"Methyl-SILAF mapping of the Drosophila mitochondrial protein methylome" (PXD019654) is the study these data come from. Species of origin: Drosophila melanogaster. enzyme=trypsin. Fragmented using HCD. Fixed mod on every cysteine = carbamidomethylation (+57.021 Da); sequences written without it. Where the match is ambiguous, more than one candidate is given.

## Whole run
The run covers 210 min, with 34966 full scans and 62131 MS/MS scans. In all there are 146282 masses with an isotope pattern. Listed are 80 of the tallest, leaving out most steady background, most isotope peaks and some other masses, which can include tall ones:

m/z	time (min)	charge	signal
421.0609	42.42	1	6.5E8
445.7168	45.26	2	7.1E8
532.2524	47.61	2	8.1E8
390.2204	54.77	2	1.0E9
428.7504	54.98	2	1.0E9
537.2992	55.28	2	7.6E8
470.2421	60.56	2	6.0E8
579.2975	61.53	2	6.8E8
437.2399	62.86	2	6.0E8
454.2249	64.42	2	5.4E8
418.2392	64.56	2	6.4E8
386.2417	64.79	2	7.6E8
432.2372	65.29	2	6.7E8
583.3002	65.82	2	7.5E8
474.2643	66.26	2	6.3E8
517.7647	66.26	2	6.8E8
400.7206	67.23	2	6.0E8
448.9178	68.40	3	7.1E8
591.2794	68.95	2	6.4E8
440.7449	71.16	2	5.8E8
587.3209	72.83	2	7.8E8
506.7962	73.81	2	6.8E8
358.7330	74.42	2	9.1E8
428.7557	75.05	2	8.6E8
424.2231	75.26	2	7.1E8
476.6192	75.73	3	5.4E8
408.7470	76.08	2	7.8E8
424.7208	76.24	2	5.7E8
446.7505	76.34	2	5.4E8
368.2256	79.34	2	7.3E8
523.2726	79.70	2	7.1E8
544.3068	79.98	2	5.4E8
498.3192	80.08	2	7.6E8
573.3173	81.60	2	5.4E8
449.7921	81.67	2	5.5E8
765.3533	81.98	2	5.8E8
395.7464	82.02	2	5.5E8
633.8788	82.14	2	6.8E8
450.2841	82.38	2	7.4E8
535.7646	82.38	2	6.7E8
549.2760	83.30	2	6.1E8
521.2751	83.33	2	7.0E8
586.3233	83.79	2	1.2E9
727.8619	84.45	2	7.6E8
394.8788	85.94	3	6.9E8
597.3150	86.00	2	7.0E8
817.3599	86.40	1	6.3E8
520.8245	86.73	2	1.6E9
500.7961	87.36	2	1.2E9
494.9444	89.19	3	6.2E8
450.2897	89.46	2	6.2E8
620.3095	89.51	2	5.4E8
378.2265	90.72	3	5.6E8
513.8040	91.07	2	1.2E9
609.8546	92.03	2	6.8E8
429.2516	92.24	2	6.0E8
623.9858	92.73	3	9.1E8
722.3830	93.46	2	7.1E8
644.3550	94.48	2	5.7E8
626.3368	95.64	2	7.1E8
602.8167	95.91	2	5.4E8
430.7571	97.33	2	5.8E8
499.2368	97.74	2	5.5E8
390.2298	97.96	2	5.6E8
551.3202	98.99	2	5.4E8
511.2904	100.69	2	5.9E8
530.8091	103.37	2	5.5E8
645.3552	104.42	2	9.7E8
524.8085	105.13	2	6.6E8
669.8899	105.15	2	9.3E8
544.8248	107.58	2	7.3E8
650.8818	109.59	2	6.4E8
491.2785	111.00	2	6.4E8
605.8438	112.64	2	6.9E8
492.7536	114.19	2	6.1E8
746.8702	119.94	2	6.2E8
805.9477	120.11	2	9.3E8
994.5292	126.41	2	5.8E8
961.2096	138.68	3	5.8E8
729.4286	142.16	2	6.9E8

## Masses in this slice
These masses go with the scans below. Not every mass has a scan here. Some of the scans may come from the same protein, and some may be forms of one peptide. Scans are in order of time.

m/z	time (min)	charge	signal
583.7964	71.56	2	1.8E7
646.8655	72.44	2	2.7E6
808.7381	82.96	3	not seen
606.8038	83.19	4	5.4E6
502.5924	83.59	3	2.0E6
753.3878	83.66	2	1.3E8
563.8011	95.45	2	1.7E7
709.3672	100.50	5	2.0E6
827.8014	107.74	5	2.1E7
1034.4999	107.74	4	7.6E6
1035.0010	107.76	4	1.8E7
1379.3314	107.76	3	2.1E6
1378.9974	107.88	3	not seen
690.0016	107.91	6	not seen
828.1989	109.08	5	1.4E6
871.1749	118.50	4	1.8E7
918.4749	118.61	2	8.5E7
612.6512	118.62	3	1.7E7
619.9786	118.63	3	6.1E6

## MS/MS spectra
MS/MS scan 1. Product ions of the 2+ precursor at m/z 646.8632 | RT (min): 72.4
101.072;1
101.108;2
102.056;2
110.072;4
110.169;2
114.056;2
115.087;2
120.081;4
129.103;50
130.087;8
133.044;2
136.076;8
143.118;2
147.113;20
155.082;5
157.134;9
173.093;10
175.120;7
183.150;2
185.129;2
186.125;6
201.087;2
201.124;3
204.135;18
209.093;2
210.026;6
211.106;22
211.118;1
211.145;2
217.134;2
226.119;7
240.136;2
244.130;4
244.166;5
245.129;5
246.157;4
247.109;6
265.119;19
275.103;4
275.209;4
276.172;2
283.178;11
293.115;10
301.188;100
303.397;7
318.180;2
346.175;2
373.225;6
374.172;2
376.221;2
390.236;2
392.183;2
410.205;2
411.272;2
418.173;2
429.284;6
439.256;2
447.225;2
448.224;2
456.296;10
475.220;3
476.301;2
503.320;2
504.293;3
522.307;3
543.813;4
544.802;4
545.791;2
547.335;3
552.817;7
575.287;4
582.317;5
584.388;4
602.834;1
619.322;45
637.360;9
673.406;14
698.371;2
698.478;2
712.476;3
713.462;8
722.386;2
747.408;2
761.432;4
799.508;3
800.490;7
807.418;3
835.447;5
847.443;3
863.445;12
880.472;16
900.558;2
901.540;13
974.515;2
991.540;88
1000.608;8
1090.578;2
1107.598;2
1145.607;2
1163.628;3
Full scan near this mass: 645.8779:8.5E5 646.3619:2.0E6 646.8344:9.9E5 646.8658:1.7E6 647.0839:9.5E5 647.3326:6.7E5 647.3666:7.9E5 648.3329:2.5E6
Peptide: AIYRDPFKPGK via the M+1 peak - firm
Source protein: Glutamine synthetase 1, mitochondrial (Gs1, P20477)
Fragment assignments: y1 = 147.113 | y2 = 204.135 | y3 = 301.188 | y4 = 429.284 | y6 = 673.406 | y9 = 1107.598 | b2 = 185.129 | b4 = 504.293 | b5 = 619.322 | b7 = 863.445 | b8 = 991.540 | b9 2+ = 544.802 | b10 = 1145.607 | y1-H2O = 129.103 | y1-NH3 = 130.087 | y2-H2O = 186.125 | y3-H2O = 283.178 | y4-H2O = 411.272 | y9-NH3 = 1090.578 | y9-NH3 2+ = 545.791 | b6-H2O = 698.371 | b8-NH3 = 974.515 | a2 = 157.134 | a4 = 476.301 | a7 = 835.447 | prec-H2O 2+ = 637.360 | int(PG) = 155.082 | int(PF-CO) = 217.134 | int(PF) = 245.129 | int(FK) = 276.172 | int(PFK) = 373.225 | immonium K = 101.108 | immonium F = 120.081 | immonium Y = 136.076

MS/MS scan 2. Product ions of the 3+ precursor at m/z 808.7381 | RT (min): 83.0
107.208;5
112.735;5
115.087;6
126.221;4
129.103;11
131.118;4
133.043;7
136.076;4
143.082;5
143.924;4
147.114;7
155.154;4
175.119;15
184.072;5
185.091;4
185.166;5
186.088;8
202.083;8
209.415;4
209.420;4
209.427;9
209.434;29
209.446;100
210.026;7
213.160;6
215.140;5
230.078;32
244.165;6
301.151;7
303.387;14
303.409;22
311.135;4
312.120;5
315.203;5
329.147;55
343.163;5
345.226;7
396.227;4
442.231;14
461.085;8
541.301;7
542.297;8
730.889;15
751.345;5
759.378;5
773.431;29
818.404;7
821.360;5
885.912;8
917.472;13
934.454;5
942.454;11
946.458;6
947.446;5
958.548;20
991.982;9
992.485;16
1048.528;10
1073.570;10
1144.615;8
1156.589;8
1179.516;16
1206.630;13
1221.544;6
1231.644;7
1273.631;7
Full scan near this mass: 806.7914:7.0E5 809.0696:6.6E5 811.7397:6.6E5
Peptide: NDVIVLCDTYSADGKPTASNKR - firm
Source protein: Glutamine synthetase 1, mitochondrial (Gs1, P20477)
Fragment assignments: y1 = 175.119 | y7 = 773.431 | y9 = 958.548 | y10 = 1073.570 | y11 = 1144.615 | y12 = 1231.644 | y16 2+ = 885.912 | y17 2+ = 942.454 | y18 2+ = 991.982 | y19 2+ = 1048.528 | b2 = 230.078 | b3 = 329.147 | b4 = 442.231 | b5 = 541.301 | b3-H2O = 311.135 | b3-NH3 = 312.120 | a2 = 202.083 | a3 = 301.151 | immonium C(cam) = 133.043 | immonium Y = 136.076 | y18 2+ M+1 = 992.485

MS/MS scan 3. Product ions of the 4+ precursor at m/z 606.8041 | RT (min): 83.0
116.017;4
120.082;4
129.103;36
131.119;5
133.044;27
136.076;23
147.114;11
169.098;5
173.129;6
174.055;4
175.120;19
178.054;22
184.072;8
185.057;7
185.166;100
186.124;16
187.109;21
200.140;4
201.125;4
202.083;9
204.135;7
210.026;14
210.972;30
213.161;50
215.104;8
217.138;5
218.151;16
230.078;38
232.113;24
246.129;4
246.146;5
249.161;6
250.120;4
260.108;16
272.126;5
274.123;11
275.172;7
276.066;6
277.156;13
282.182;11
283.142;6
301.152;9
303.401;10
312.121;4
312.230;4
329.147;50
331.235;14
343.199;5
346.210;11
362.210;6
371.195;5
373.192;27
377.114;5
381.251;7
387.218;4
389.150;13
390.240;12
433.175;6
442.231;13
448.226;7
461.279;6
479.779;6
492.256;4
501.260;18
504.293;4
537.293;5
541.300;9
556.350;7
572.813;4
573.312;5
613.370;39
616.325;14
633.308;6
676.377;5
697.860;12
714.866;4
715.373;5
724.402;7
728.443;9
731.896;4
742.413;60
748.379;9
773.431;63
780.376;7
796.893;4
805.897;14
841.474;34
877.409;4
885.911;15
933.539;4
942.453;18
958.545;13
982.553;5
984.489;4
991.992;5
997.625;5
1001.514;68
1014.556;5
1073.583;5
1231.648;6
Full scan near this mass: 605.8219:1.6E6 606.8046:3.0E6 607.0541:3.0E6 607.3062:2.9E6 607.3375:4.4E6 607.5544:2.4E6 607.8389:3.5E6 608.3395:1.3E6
The same neutral mass as scan 2, at another charge and at about the same time. Shared peaks include that scan's y1, y7, y9, y10, y12, y16 2+, y17 2+ and y18 2+.
Peptide: NDVIVLCDTYSADGKPTASNKR - firm
Source protein: Glutamine synthetase 1, mitochondrial (Gs1, P20477)
Fragment assignments: y1 = 175.120 | y4 = 504.293 | y6 = 676.377 | y7 = 773.431 | y7 2+ = 387.218 | y9 = 958.545 | y9 2+ = 479.779 | y10 = 1073.583 | y10 2+ = 537.293 | y11 2+ = 572.813 | y12 = 1231.648 | y12 2+ = 616.325 | y13 2+ = 697.860 | y14 2+ = 748.379 | y15 2+ = 805.897 | y16 2+ = 885.911 | y17 2+ = 942.453 | y18 2+ = 991.992 | b2 = 230.078 | b3 = 329.147 | b4 = 442.231 | b5 = 541.300 | y15-H2O 2+ = 796.893 | y16-NH3 2+ = 877.409 | b3-NH3 = 312.121 | a2 = 202.083 | a3 = 301.152 | int(VIV) = 312.230 | int(CDT) = 377.114 | int(LCD) = 389.150 | immonium C(cam) = 133.044 | immonium Y = 136.076 | y11 2+ M+1 = 573.312
Further peaks fit a co-eluting peptide: VICVEGPIAAGK/2 at m/z 607.34, with y1 = 147.114 | y2 = 204.135 | b2 = 213.161 | y3 = 275.172 | y4 = 346.210 | b3 = 373.192 | y6 = 556.350 | y7 = 613.370 | y8 = 742.413 | y10 = 1001.514

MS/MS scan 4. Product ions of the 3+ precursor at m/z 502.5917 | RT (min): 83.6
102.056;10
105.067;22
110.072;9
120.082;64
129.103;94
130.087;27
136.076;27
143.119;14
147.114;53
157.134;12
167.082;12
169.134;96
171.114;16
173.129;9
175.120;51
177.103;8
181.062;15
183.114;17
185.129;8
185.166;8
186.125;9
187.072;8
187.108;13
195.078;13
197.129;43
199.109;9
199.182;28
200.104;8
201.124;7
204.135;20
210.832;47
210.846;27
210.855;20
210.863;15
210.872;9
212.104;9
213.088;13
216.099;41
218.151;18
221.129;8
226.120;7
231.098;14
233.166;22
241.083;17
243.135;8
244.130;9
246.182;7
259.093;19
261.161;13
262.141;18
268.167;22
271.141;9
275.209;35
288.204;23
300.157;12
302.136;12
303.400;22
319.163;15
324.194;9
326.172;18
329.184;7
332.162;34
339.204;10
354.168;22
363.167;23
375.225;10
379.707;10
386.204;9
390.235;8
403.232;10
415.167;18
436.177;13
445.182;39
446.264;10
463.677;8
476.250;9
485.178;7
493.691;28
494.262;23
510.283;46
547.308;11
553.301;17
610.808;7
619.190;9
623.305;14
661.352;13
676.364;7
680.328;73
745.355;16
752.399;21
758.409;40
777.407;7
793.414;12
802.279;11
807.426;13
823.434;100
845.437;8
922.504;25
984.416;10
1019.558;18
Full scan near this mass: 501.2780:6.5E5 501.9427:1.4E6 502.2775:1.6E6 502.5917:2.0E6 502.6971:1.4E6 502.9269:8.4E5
Peptide: SQFLANSPNTALDK - firm
Source protein: Glutamine synthetase 1, mitochondrial (Gs1, P20477)
Fragment assignments: y1 = 147.114 | y2 = 262.141 | y3 = 375.225 | y4 = 446.264 | y5 = 547.308 | y6 = 661.352 | y7 = 758.409 | y7 2+ = 379.707 | y8 = 845.437 | b2 = 216.099 | b3 = 363.167 | b4 = 476.250 | y1-H2O = 129.103 | y1-NH3 = 130.087 | y2-H2O = 244.130 | immonium F = 120.082

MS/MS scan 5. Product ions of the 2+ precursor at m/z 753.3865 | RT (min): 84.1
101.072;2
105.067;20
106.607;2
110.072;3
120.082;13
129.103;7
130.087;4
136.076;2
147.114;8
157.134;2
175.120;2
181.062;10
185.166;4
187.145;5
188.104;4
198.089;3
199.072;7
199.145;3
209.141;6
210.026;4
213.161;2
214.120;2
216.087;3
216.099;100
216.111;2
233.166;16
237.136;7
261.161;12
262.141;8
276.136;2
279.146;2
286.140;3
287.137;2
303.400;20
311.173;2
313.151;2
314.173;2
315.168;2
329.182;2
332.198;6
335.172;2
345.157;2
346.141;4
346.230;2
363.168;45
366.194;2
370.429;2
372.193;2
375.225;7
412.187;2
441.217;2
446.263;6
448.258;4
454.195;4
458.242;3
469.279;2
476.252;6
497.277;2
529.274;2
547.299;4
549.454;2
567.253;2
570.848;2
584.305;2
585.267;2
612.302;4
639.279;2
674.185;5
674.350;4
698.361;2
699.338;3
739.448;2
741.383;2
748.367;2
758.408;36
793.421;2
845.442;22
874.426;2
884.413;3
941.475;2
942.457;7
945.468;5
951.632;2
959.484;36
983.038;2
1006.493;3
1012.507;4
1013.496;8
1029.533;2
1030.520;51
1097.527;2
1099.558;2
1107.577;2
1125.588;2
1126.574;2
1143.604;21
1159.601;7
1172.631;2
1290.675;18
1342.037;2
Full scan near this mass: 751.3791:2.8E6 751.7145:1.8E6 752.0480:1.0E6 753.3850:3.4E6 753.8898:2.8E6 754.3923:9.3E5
Same neutral mass as scan 4, in a different charge state. The peaks in common include that scan's b3, b4, y1, y2, y3, y4, y7 and y8.
Peptide: SQFLANSPNTALDK - firm
Source protein: Glutamine synthetase 1, mitochondrial (Gs1, P20477)
Fragment assignments: y1 = 147.114 | y2 = 262.141 | y3 = 375.225 | y4 = 446.263 | y7 = 758.408 | y8 = 845.442 | y9 = 959.484 | y10 = 1030.520 | y11 = 1143.604 | y12 = 1290.675 | b2 = 216.099 | b3 = 363.168 | b4 = 476.252 | b7 = 748.367 | y1-H2O = 129.103 | y1-NH3 = 130.087 | y7-NH3 = 741.383 | y9-H2O = 941.475 | y9-NH3 = 942.457 | y10-H2O = 1012.507 | y10-NH3 = 1013.496 | y11-H2O = 1125.588 | y11-NH3 = 1126.574 | b2-H2O = 198.089 | b2-NH3 = 199.072 | b3-H2O = 345.157 | b3-NH3 = 346.141 | b4-H2O = 458.242 | b5-H2O = 529.274 | a2 = 188.104 | a3 = 335.172 | a4 = 448.258 | int(FL-CO) = 233.166 | int(FL) = 261.161 | int(QF) = 276.136 | int(NTA) = 287.137 | int(PNT) = 313.151 | int(FLA) = 332.198 | int(PNTAL) = 497.277 | int(PNTALD) = 612.302 | immonium Q = 101.072 | immonium F = 120.082

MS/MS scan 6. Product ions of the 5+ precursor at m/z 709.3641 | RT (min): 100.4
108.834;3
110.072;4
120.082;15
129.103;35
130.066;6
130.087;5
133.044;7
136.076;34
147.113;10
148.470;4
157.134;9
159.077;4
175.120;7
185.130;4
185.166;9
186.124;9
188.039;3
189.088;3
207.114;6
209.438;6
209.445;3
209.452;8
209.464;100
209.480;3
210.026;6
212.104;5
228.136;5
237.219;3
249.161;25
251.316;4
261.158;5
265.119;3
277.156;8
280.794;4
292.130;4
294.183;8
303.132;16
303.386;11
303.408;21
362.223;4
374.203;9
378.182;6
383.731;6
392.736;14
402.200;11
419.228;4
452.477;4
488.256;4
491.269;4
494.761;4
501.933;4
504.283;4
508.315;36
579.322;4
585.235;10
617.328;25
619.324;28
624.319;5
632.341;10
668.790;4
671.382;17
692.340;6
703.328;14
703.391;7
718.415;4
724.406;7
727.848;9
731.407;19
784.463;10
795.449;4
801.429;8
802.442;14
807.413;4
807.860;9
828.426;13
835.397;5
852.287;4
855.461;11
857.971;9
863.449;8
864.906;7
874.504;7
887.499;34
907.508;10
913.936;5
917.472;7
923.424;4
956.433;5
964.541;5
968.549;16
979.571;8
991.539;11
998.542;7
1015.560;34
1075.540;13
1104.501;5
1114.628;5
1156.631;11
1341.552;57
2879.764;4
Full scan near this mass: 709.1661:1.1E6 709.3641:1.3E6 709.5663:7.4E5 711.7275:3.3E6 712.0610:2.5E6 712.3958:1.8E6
Peptide: AIYRDPFKPGKNDVIVLCDTYSADGKPTASNK via the M+2 peak - firm
Source protein: Glutamine synthetase 1, mitochondrial (Gs1, P20477)
Fragment assignments: y1 = 147.113 | y2 = 261.158 | y4 = 419.228 | y6 = 617.328 | y8 = 802.442 | y9 = 917.472 | y10 2+ = 494.761 | y11 = 1075.540 | y14 2+ = 727.848 | y15 2+ = 807.860 | y17 2+ = 913.936 | b2 = 185.130 | b5 = 619.324 | b7 = 863.449 | b8 = 991.539 | b14 2+ = 801.429 | b15 2+ = 857.971 | b16 2+ = 907.508 | y1-H2O = 129.103 | y1-NH3 = 130.087 | y4-NH3 = 402.200 | a2 = 157.134 | int(DPFK) = 488.256 | immonium F = 120.082 | immonium C(cam) = 133.044 | immonium Y = 136.076

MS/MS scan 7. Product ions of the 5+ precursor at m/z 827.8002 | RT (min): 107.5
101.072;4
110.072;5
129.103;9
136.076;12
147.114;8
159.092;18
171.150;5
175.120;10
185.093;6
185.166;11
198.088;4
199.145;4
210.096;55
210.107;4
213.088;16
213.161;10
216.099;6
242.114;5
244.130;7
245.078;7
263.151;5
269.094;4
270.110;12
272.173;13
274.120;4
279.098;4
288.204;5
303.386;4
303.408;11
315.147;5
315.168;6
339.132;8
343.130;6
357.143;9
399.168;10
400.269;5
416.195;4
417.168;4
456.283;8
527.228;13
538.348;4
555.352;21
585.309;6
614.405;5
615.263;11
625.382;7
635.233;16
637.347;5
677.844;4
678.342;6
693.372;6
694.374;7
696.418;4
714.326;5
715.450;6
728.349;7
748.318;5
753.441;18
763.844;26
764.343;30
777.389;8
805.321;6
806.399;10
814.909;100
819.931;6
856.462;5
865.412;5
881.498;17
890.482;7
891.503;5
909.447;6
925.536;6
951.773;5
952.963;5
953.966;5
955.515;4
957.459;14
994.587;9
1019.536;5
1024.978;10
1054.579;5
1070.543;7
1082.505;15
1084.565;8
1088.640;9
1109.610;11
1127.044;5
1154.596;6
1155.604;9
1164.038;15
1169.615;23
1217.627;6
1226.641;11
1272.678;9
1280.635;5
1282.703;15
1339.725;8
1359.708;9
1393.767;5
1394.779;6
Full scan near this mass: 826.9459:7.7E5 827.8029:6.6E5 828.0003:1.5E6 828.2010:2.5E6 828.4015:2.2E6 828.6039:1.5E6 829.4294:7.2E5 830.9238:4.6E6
Peptide: VLDKVPSSVEDLPDWQYDGSSTYQAHGENSDTTLKPR - firm
Source protein: Glutamine synthetase 1, mitochondrial (Gs1, P20477)
Fragment assignments: y1 = 175.120 | y2 = 272.173 | y3 = 400.269 | y5 = 614.405 | y6 = 715.450 | y11 = 1217.627 | y12 2+ = 677.844 | y14 2+ = 777.389 | y16 2+ = 909.447 | y17 2+ = 952.963 | y20 2+ = 1082.505 | y21 2+ = 1164.038 | y25 3+ = 951.773 | b2 = 213.161 | b4 = 456.283 | b5 = 555.352 | b9 = 925.536 | b10 = 1054.579 | b11 = 1169.615 | b11 2+ = 585.309 | b12 = 1282.703 | a2 = 185.166 | int(PDW) = 399.168 | int(PDWQ) = 527.228 | int(PSSVED) = 615.263 | int(PDWQYD) = 805.321 | immonium Q = 101.072 | immonium H = 110.072 | immonium Y = 136.076 | immonium W = 159.092 | y12 2+ M+1 = 678.342

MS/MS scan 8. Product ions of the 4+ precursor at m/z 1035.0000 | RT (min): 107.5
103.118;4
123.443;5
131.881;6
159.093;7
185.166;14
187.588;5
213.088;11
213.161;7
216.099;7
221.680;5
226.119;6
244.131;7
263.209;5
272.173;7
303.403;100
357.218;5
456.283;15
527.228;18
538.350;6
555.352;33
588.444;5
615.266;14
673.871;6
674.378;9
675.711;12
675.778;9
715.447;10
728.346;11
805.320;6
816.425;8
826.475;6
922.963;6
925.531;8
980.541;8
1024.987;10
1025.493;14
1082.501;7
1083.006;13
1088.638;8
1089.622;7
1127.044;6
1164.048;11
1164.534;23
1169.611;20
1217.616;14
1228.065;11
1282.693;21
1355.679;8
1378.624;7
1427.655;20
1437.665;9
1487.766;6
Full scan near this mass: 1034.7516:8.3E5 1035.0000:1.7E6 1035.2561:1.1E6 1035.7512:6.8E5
Peptide: VLDKVPSSVEDLPDWQYDGSSTYQAHGENSDTTLKPR via the M+2 peak - good
Source protein: Glutamine synthetase 1, mitochondrial (Gs1, P20477)
Fragment assignments: y2 = 272.173 | y6 = 715.447 | y11 = 1217.616 | y19 2+ = 1024.987 | y20 2+ = 1082.501 | y21 2+ = 1164.048 | y22 2+ = 1228.065 | y24 2+ = 1378.624 | b2 = 213.161 | b4 = 456.283 | b5 = 555.352 | b8 = 826.475 | b9 = 925.531 | b11 = 1169.611 | b12 = 1282.693 | a2 = 185.166 | int(LDK) = 357.218 | int(PDWQ) = 527.228 | int(PSSVED) = 615.266 | int(PDWQYD) = 805.320 | immonium W = 159.093 | y19 2+ M+1 = 1025.493 | y20 2+ M+1 = 1083.006

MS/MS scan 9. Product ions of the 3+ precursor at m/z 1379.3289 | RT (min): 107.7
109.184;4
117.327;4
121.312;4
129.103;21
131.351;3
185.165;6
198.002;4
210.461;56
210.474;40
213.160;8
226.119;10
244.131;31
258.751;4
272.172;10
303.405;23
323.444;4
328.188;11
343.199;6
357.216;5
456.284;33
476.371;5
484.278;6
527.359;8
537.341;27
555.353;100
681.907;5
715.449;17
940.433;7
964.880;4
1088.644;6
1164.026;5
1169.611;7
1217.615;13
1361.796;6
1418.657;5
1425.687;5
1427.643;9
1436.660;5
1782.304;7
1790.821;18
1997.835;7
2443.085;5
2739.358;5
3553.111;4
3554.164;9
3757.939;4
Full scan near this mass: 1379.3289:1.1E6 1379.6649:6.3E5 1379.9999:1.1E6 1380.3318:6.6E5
Peptide: VLDKVPSSVEDLPDWQYDGSSTYQAHGENSDTTLKPR via the M+1 peak - good
Source protein: Glutamine synthetase 1, mitochondrial (Gs1, P20477)
Fragment assignments: y2 = 272.172 | y6 = 715.449 | y11 = 1217.615 | y21 2+ = 1164.026 | y32 2+ = 1790.821 | b2 = 213.160 | b3 = 328.188 | b4 = 456.284 | b5 = 555.353 | b11 = 1169.611 | y32-NH3 2+ = 1782.304 | b5-H2O = 537.341 | a2 = 185.165 | a5 = 527.359 | int(DK) = 244.131 | int(DKV) = 343.199 | int(LDK) = 357.216

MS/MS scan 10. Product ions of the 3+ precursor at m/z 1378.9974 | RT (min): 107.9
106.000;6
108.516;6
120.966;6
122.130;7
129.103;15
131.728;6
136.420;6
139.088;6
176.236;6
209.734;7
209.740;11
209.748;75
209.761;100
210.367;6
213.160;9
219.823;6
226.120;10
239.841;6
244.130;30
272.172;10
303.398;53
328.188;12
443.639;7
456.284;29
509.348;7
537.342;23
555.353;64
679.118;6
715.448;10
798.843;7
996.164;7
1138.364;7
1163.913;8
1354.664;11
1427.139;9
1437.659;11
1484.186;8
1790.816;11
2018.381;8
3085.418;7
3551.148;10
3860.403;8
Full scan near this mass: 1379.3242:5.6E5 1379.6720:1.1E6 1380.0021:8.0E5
Same neutral mass as scan 7, in a different charge state and at about the same time. Shared peaks include that scan's b2, b4, b5, y2 and y6.
Peptide: VLDKVPSSVEDLPDWQYDGSSTYQAHGENSDTTLKPR - tentative
Source protein: Glutamine synthetase 1, mitochondrial (Gs1, P20477), if the peptide is right
Fragment assignments: y2 = 272.172 | y6 = 715.448 | y12 = 1354.664 | y25 2+ = 1427.139 | y32 2+ = 1790.816 | b2 = 213.160 | b3 = 328.188 | b4 = 456.284 | b5 = 555.353 | b5-H2O = 537.342

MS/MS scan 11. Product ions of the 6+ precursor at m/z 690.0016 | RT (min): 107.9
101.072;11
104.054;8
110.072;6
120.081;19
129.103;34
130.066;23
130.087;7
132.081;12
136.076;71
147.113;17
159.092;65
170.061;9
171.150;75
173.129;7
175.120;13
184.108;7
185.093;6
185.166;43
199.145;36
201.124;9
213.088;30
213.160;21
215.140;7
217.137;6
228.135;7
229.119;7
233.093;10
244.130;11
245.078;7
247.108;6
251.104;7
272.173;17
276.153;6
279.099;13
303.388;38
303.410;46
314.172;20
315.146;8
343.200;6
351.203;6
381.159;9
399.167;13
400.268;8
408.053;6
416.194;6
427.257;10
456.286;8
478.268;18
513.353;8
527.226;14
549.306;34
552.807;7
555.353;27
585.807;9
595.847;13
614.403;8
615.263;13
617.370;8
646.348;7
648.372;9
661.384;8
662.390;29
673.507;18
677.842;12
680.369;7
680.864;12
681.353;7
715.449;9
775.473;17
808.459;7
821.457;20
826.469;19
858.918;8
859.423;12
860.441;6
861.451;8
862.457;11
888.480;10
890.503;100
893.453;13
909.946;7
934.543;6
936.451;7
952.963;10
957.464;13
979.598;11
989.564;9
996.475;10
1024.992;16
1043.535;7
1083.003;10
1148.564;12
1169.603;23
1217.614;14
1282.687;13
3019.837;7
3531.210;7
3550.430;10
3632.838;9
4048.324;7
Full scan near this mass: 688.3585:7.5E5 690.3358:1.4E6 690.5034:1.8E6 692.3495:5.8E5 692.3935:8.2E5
Same neutral mass as scan 7, at another charge and at about the same time. Shared peaks include scan 7's y1, y2, y3, y5, y6, y11, y12 2+ and y17 2+.
Peptide: VLDKVPSSVEDLPDWQYDGSSTYQAHGENSDTTLKPR - firm
Source protein: Glutamine synthetase 1, mitochondrial (Gs1, P20477)
Fragment assignments: y1 = 175.120 | y2 = 272.173 | y3 = 400.268 | y4 = 513.353 | y5 = 614.403 | y6 = 715.449 | y11 = 1217.614 | y12 2+ = 677.842 | y15 2+ = 858.918 | y17 2+ = 952.963 | y18 2+ = 996.475 | y19 2+ = 1024.992 | b2 = 213.160 | b4 = 456.286 | b5 = 555.353 | b8 = 826.469 | b11 = 1169.603 | b12 = 1282.687 | b8-H2O = 808.459 | a2 = 185.166 | int(DKV) = 343.200 | int(PDW) = 399.167 | int(PDWQ) = 527.226 | int(PSSVED) = 615.263 | immonium Q = 101.072 | immonium H = 110.072 | immonium Y = 136.076 | immonium W = 159.092 | y15 2+ M+1 = 859.423

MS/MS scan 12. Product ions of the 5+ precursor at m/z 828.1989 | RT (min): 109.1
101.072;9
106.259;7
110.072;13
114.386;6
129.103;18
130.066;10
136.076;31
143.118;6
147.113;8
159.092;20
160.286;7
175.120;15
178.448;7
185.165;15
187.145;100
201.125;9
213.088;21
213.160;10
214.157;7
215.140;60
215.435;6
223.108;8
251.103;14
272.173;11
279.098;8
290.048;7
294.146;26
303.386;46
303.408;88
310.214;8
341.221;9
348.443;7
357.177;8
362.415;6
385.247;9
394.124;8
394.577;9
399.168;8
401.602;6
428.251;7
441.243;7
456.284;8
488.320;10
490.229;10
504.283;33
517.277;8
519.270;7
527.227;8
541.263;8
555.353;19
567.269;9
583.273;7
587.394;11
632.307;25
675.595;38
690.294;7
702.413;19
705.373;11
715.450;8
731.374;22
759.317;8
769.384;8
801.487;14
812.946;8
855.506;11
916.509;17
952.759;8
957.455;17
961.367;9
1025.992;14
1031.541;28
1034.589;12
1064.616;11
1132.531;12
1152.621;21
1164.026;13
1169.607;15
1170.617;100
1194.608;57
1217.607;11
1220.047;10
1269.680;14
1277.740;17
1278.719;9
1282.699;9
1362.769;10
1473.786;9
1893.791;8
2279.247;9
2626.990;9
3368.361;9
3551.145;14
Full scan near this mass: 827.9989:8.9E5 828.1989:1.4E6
Peptide: VLDKVPSSVEDLPDWQYDGSSTYQAHGENSDTTLKPR via the M+2 peak - tentative or VLDKVPSSVEDLPDWQ[Deamidated]YDGSSTYQAHGENSDTTLKPR via the M+1 peak - speculative
The 1 Da shift has two readings: isotope or deamidation.
Source protein: Glutamine synthetase 1, mitochondrial (Gs1, P20477)
Fragment assignments for the first candidate: y1 = 175.120 | y2 = 272.173 | y6 = 715.450 | y9 = 1031.541 | y11 = 1217.607 | y21 2+ = 1164.026 | b2 = 213.160 | b4 = 456.284 | b5 = 555.353 | b11 = 1169.607 | b12 = 1282.699 | a2 = 185.165 | immonium Q = 101.072 | immonium H = 110.072 | immonium Y = 136.076 | immonium W = 159.092 | b11 M+1 = 1170.617

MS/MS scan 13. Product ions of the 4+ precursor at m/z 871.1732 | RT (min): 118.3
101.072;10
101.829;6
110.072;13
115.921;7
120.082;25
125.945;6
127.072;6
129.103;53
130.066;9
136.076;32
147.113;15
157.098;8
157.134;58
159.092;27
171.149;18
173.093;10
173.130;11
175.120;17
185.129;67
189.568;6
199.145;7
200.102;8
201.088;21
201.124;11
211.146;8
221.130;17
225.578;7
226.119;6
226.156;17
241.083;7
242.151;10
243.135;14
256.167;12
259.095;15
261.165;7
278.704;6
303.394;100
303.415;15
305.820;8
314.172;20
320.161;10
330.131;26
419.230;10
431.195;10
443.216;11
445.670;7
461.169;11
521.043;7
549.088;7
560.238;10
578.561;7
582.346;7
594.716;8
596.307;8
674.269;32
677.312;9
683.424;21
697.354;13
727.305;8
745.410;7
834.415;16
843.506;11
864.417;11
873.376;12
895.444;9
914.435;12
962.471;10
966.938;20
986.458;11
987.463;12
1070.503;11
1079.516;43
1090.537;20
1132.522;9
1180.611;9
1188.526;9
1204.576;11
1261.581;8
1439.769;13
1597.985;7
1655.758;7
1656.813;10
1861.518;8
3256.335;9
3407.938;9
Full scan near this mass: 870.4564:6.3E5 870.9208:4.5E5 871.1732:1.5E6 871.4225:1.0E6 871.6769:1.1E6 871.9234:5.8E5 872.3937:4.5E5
Peptide: IAEEYGVVVTFDPKPMEGQWNGAGAHTNFSTK via the M+1 peak - good
Source protein: Glutamine synthetase 1, mitochondrial (Gs1, P20477)
Fragment assignments: y1 = 147.113 | y5 = 596.307 | y6 = 697.354 | y7 = 834.415 | y9 = 962.471 | y11 = 1090.537 | y12 = 1204.576 | y18 2+ = 966.938 | y20 2+ = 1079.516 | b2 = 185.129 | b3 = 314.172 | b4 = 443.216 | y1-H2O = 129.103 | y20-H2O 2+ = 1070.503 | a2 = 157.134 | int(AGA) = 200.102 | int(GVV) = 256.167 | int(YGV) = 320.161 | int(AEE) = 330.131 | int(YGVV) = 419.230 | immonium Q = 101.072 | immonium H = 110.072 | immonium F = 120.082 | immonium Y = 136.076

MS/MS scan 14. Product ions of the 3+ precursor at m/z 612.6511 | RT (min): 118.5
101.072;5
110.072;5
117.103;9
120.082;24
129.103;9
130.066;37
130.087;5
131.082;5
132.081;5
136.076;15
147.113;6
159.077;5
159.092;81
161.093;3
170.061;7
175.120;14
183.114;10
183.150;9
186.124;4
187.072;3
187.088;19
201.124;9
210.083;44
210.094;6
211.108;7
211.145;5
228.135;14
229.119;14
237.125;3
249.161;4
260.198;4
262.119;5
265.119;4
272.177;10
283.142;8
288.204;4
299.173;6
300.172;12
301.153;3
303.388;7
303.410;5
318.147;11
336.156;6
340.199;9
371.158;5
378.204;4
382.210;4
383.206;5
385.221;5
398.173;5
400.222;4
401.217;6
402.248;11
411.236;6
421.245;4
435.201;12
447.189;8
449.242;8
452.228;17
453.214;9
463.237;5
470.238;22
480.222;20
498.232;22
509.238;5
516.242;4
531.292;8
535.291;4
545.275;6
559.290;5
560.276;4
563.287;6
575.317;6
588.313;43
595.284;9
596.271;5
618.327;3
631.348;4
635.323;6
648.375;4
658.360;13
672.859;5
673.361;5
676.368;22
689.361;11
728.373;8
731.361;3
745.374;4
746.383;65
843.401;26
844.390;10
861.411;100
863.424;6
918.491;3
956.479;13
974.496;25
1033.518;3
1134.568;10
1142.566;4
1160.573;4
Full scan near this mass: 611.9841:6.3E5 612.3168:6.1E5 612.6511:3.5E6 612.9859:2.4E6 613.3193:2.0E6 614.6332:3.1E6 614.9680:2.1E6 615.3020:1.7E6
Peptide: VQATYLWIDGTGENIR - firm
Source protein: Glutamine synthetase 1, mitochondrial (Gs1, P20477)
Fragment assignments: y1 = 175.120 | y2 = 288.204 | y3 = 402.248 | y4 = 531.292 | y5 = 588.313 | y6 = 689.361 | y7 = 746.383 | y8 = 861.411 | y9 = 974.496 | y10 = 1160.573 | b2 = 228.135 | b3 = 299.173 | b4 = 400.222 | b5 = 563.287 | b6 = 676.368 | y3-NH3 = 385.221 | y7-H2O = 728.373 | y8-H2O = 843.401 | y8-NH3 = 844.390 | y9-H2O = 956.479 | y10-H2O = 1142.566 | b2-NH3 = 211.108 | b4-H2O = 382.210 | b5-H2O = 545.275 | b6-H2O = 658.360 | a5 = 535.291 | a6 = 648.375 | int(GT-CO) = 131.082 | int(GT) = 159.077 | int(GE) = 187.072 | int(ID-CO) = 201.124 | int(ID) = 229.119 | int(TY-CO) = 237.125 | int(TY) = 265.119 | int(LW-CO) = 272.177 | int(QAT-H2O) = 283.142 | int(LW) = 300.172 | int(QAT) = 301.153 | int(ATY-H2O) = 318.147 | int(ATY) = 336.156 | int(TYL) = 378.204 | int(ATYL) = 449.242 | int(YLW) = 463.237 | immonium Q = 101.072 | immonium Y = 136.076 | immonium W = 159.092

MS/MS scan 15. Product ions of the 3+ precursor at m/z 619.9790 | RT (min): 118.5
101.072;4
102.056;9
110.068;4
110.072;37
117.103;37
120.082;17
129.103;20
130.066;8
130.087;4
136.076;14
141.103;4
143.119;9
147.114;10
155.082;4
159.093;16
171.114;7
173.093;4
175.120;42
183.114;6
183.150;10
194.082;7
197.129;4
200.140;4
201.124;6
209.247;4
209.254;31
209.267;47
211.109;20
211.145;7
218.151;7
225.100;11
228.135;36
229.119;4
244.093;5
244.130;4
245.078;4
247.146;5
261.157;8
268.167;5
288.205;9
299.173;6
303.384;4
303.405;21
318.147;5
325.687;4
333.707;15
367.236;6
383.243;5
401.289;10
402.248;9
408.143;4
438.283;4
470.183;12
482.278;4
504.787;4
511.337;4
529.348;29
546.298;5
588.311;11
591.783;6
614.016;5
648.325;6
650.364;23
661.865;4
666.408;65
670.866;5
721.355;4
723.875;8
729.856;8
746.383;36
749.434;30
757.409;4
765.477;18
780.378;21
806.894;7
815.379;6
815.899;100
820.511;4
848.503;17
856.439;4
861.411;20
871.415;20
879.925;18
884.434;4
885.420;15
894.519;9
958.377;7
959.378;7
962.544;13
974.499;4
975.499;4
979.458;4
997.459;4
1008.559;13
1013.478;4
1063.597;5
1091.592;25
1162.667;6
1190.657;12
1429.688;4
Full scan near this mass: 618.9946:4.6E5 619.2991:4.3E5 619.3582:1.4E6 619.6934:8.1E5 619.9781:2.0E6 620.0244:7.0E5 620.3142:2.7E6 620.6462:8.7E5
Peptide: no confident match

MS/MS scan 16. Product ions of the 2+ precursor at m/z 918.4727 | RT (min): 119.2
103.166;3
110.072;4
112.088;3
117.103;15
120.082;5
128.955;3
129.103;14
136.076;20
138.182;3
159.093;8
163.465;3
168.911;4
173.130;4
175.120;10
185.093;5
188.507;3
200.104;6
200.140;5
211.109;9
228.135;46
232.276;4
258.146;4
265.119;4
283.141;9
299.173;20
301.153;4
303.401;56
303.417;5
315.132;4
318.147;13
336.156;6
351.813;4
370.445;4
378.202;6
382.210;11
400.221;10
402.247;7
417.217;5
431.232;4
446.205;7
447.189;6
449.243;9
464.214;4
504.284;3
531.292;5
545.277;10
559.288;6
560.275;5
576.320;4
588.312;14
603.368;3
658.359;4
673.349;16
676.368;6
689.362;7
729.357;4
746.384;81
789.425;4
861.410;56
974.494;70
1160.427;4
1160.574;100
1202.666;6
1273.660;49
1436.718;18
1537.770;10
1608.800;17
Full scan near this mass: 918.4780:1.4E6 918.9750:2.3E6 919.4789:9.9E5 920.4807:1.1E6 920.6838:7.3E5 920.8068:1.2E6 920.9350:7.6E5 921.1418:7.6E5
Same neutral mass as scan 14, in a different charge state. Recurring here: scan 14's y3, y4, y5, y6, y7, y8, y9 and y10.
Peptide: VQATYLWIDGTGENIR - firm
Source protein: Glutamine synthetase 1, mitochondrial (Gs1, P20477)
Fragment assignments: y1 = 175.120 | y3 = 402.247 | y4 = 531.292 | y5 = 588.312 | y6 = 689.362 | y7 = 746.384 | y8 = 861.410 | y9 = 974.494 | y10 = 1160.574 | y11 = 1273.660 | y12 = 1436.718 | y13 = 1537.770 | y14 = 1608.800 | b2 = 228.135 | b3 = 299.173 | b4 = 400.221 | b6 = 676.368 | y7-NH3 = 729.357 | b2-NH3 = 211.109 | b4-H2O = 382.210 | b5-H2O = 545.277 | b6-H2O = 658.359 | a2 = 200.140 | int(QA) = 200.104 | int(TY) = 265.119 | int(QAT-H2O) = 283.141 | int(QAT) = 301.153 | int(ATY-H2O) = 318.147 | int(ATY) = 336.156 | int(TYL) = 378.202 | int(ATYL) = 449.243 | int(QATY) = 464.214 | int(YLWI) = 576.320 | immonium R-NH3 = 112.088 | immonium Y = 136.076 | immonium W = 159.093

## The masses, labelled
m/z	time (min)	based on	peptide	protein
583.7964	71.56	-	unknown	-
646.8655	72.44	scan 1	AIYRDPFKPGK via the M+1 peak	Gs1
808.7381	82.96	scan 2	NDVIVLCDTYSADGKPTASNKR	Gs1
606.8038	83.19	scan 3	NDVIVLCDTYSADGKPTASNKR	Gs1
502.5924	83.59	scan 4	SQFLANSPNTALDK	Gs1
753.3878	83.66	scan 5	SQFLANSPNTALDK	Gs1
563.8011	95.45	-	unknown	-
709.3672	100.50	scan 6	AIYRDPFKPGKNDVIVLCDTYSADGKPTASNK via the M+2 peak	Gs1
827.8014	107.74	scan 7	VLDKVPSSVEDLPDWQYDGSSTYQAHGENSDTTLKPR	Gs1
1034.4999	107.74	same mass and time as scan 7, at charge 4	VLDKVPSSVEDLPDWQYDGSSTYQAHGENSDTTLKPR	Gs1
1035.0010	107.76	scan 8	VLDKVPSSVEDLPDWQYDGSSTYQAHGENSDTTLKPR via the M+2 peak	Gs1
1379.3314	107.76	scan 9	VLDKVPSSVEDLPDWQYDGSSTYQAHGENSDTTLKPR via the M+1 peak	Gs1
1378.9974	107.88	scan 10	VLDKVPSSVEDLPDWQYDGSSTYQAHGENSDTTLKPR (uncertain)	Gs1, if the peptide is right
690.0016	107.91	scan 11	VLDKVPSSVEDLPDWQYDGSSTYQAHGENSDTTLKPR	Gs1
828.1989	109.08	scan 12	VLDKVPSSVEDLPDWQYDGSSTYQAHGENSDTTLKPR via the M+2 peak (uncertain)	Gs1
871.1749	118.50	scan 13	IAEEYGVVVTFDPKPMEGQWNGAGAHTNFSTK via the M+1 peak	Gs1
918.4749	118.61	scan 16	VQATYLWIDGTGENIR	Gs1
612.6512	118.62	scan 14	VQATYLWIDGTGENIR	Gs1
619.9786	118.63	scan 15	unknown	-

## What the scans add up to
- Scans 1, 2, 3, 4, 5, 6, 7, 8, 9, 11, 12, 13, 14 and 16: 7 peptides of Glutamine synthetase 1, mitochondrial (Gs1, P20477). These scans cover residues 33-46, 62-77, 82-151 and 264-295 of its 399 residues. Scan 10 may belong here too.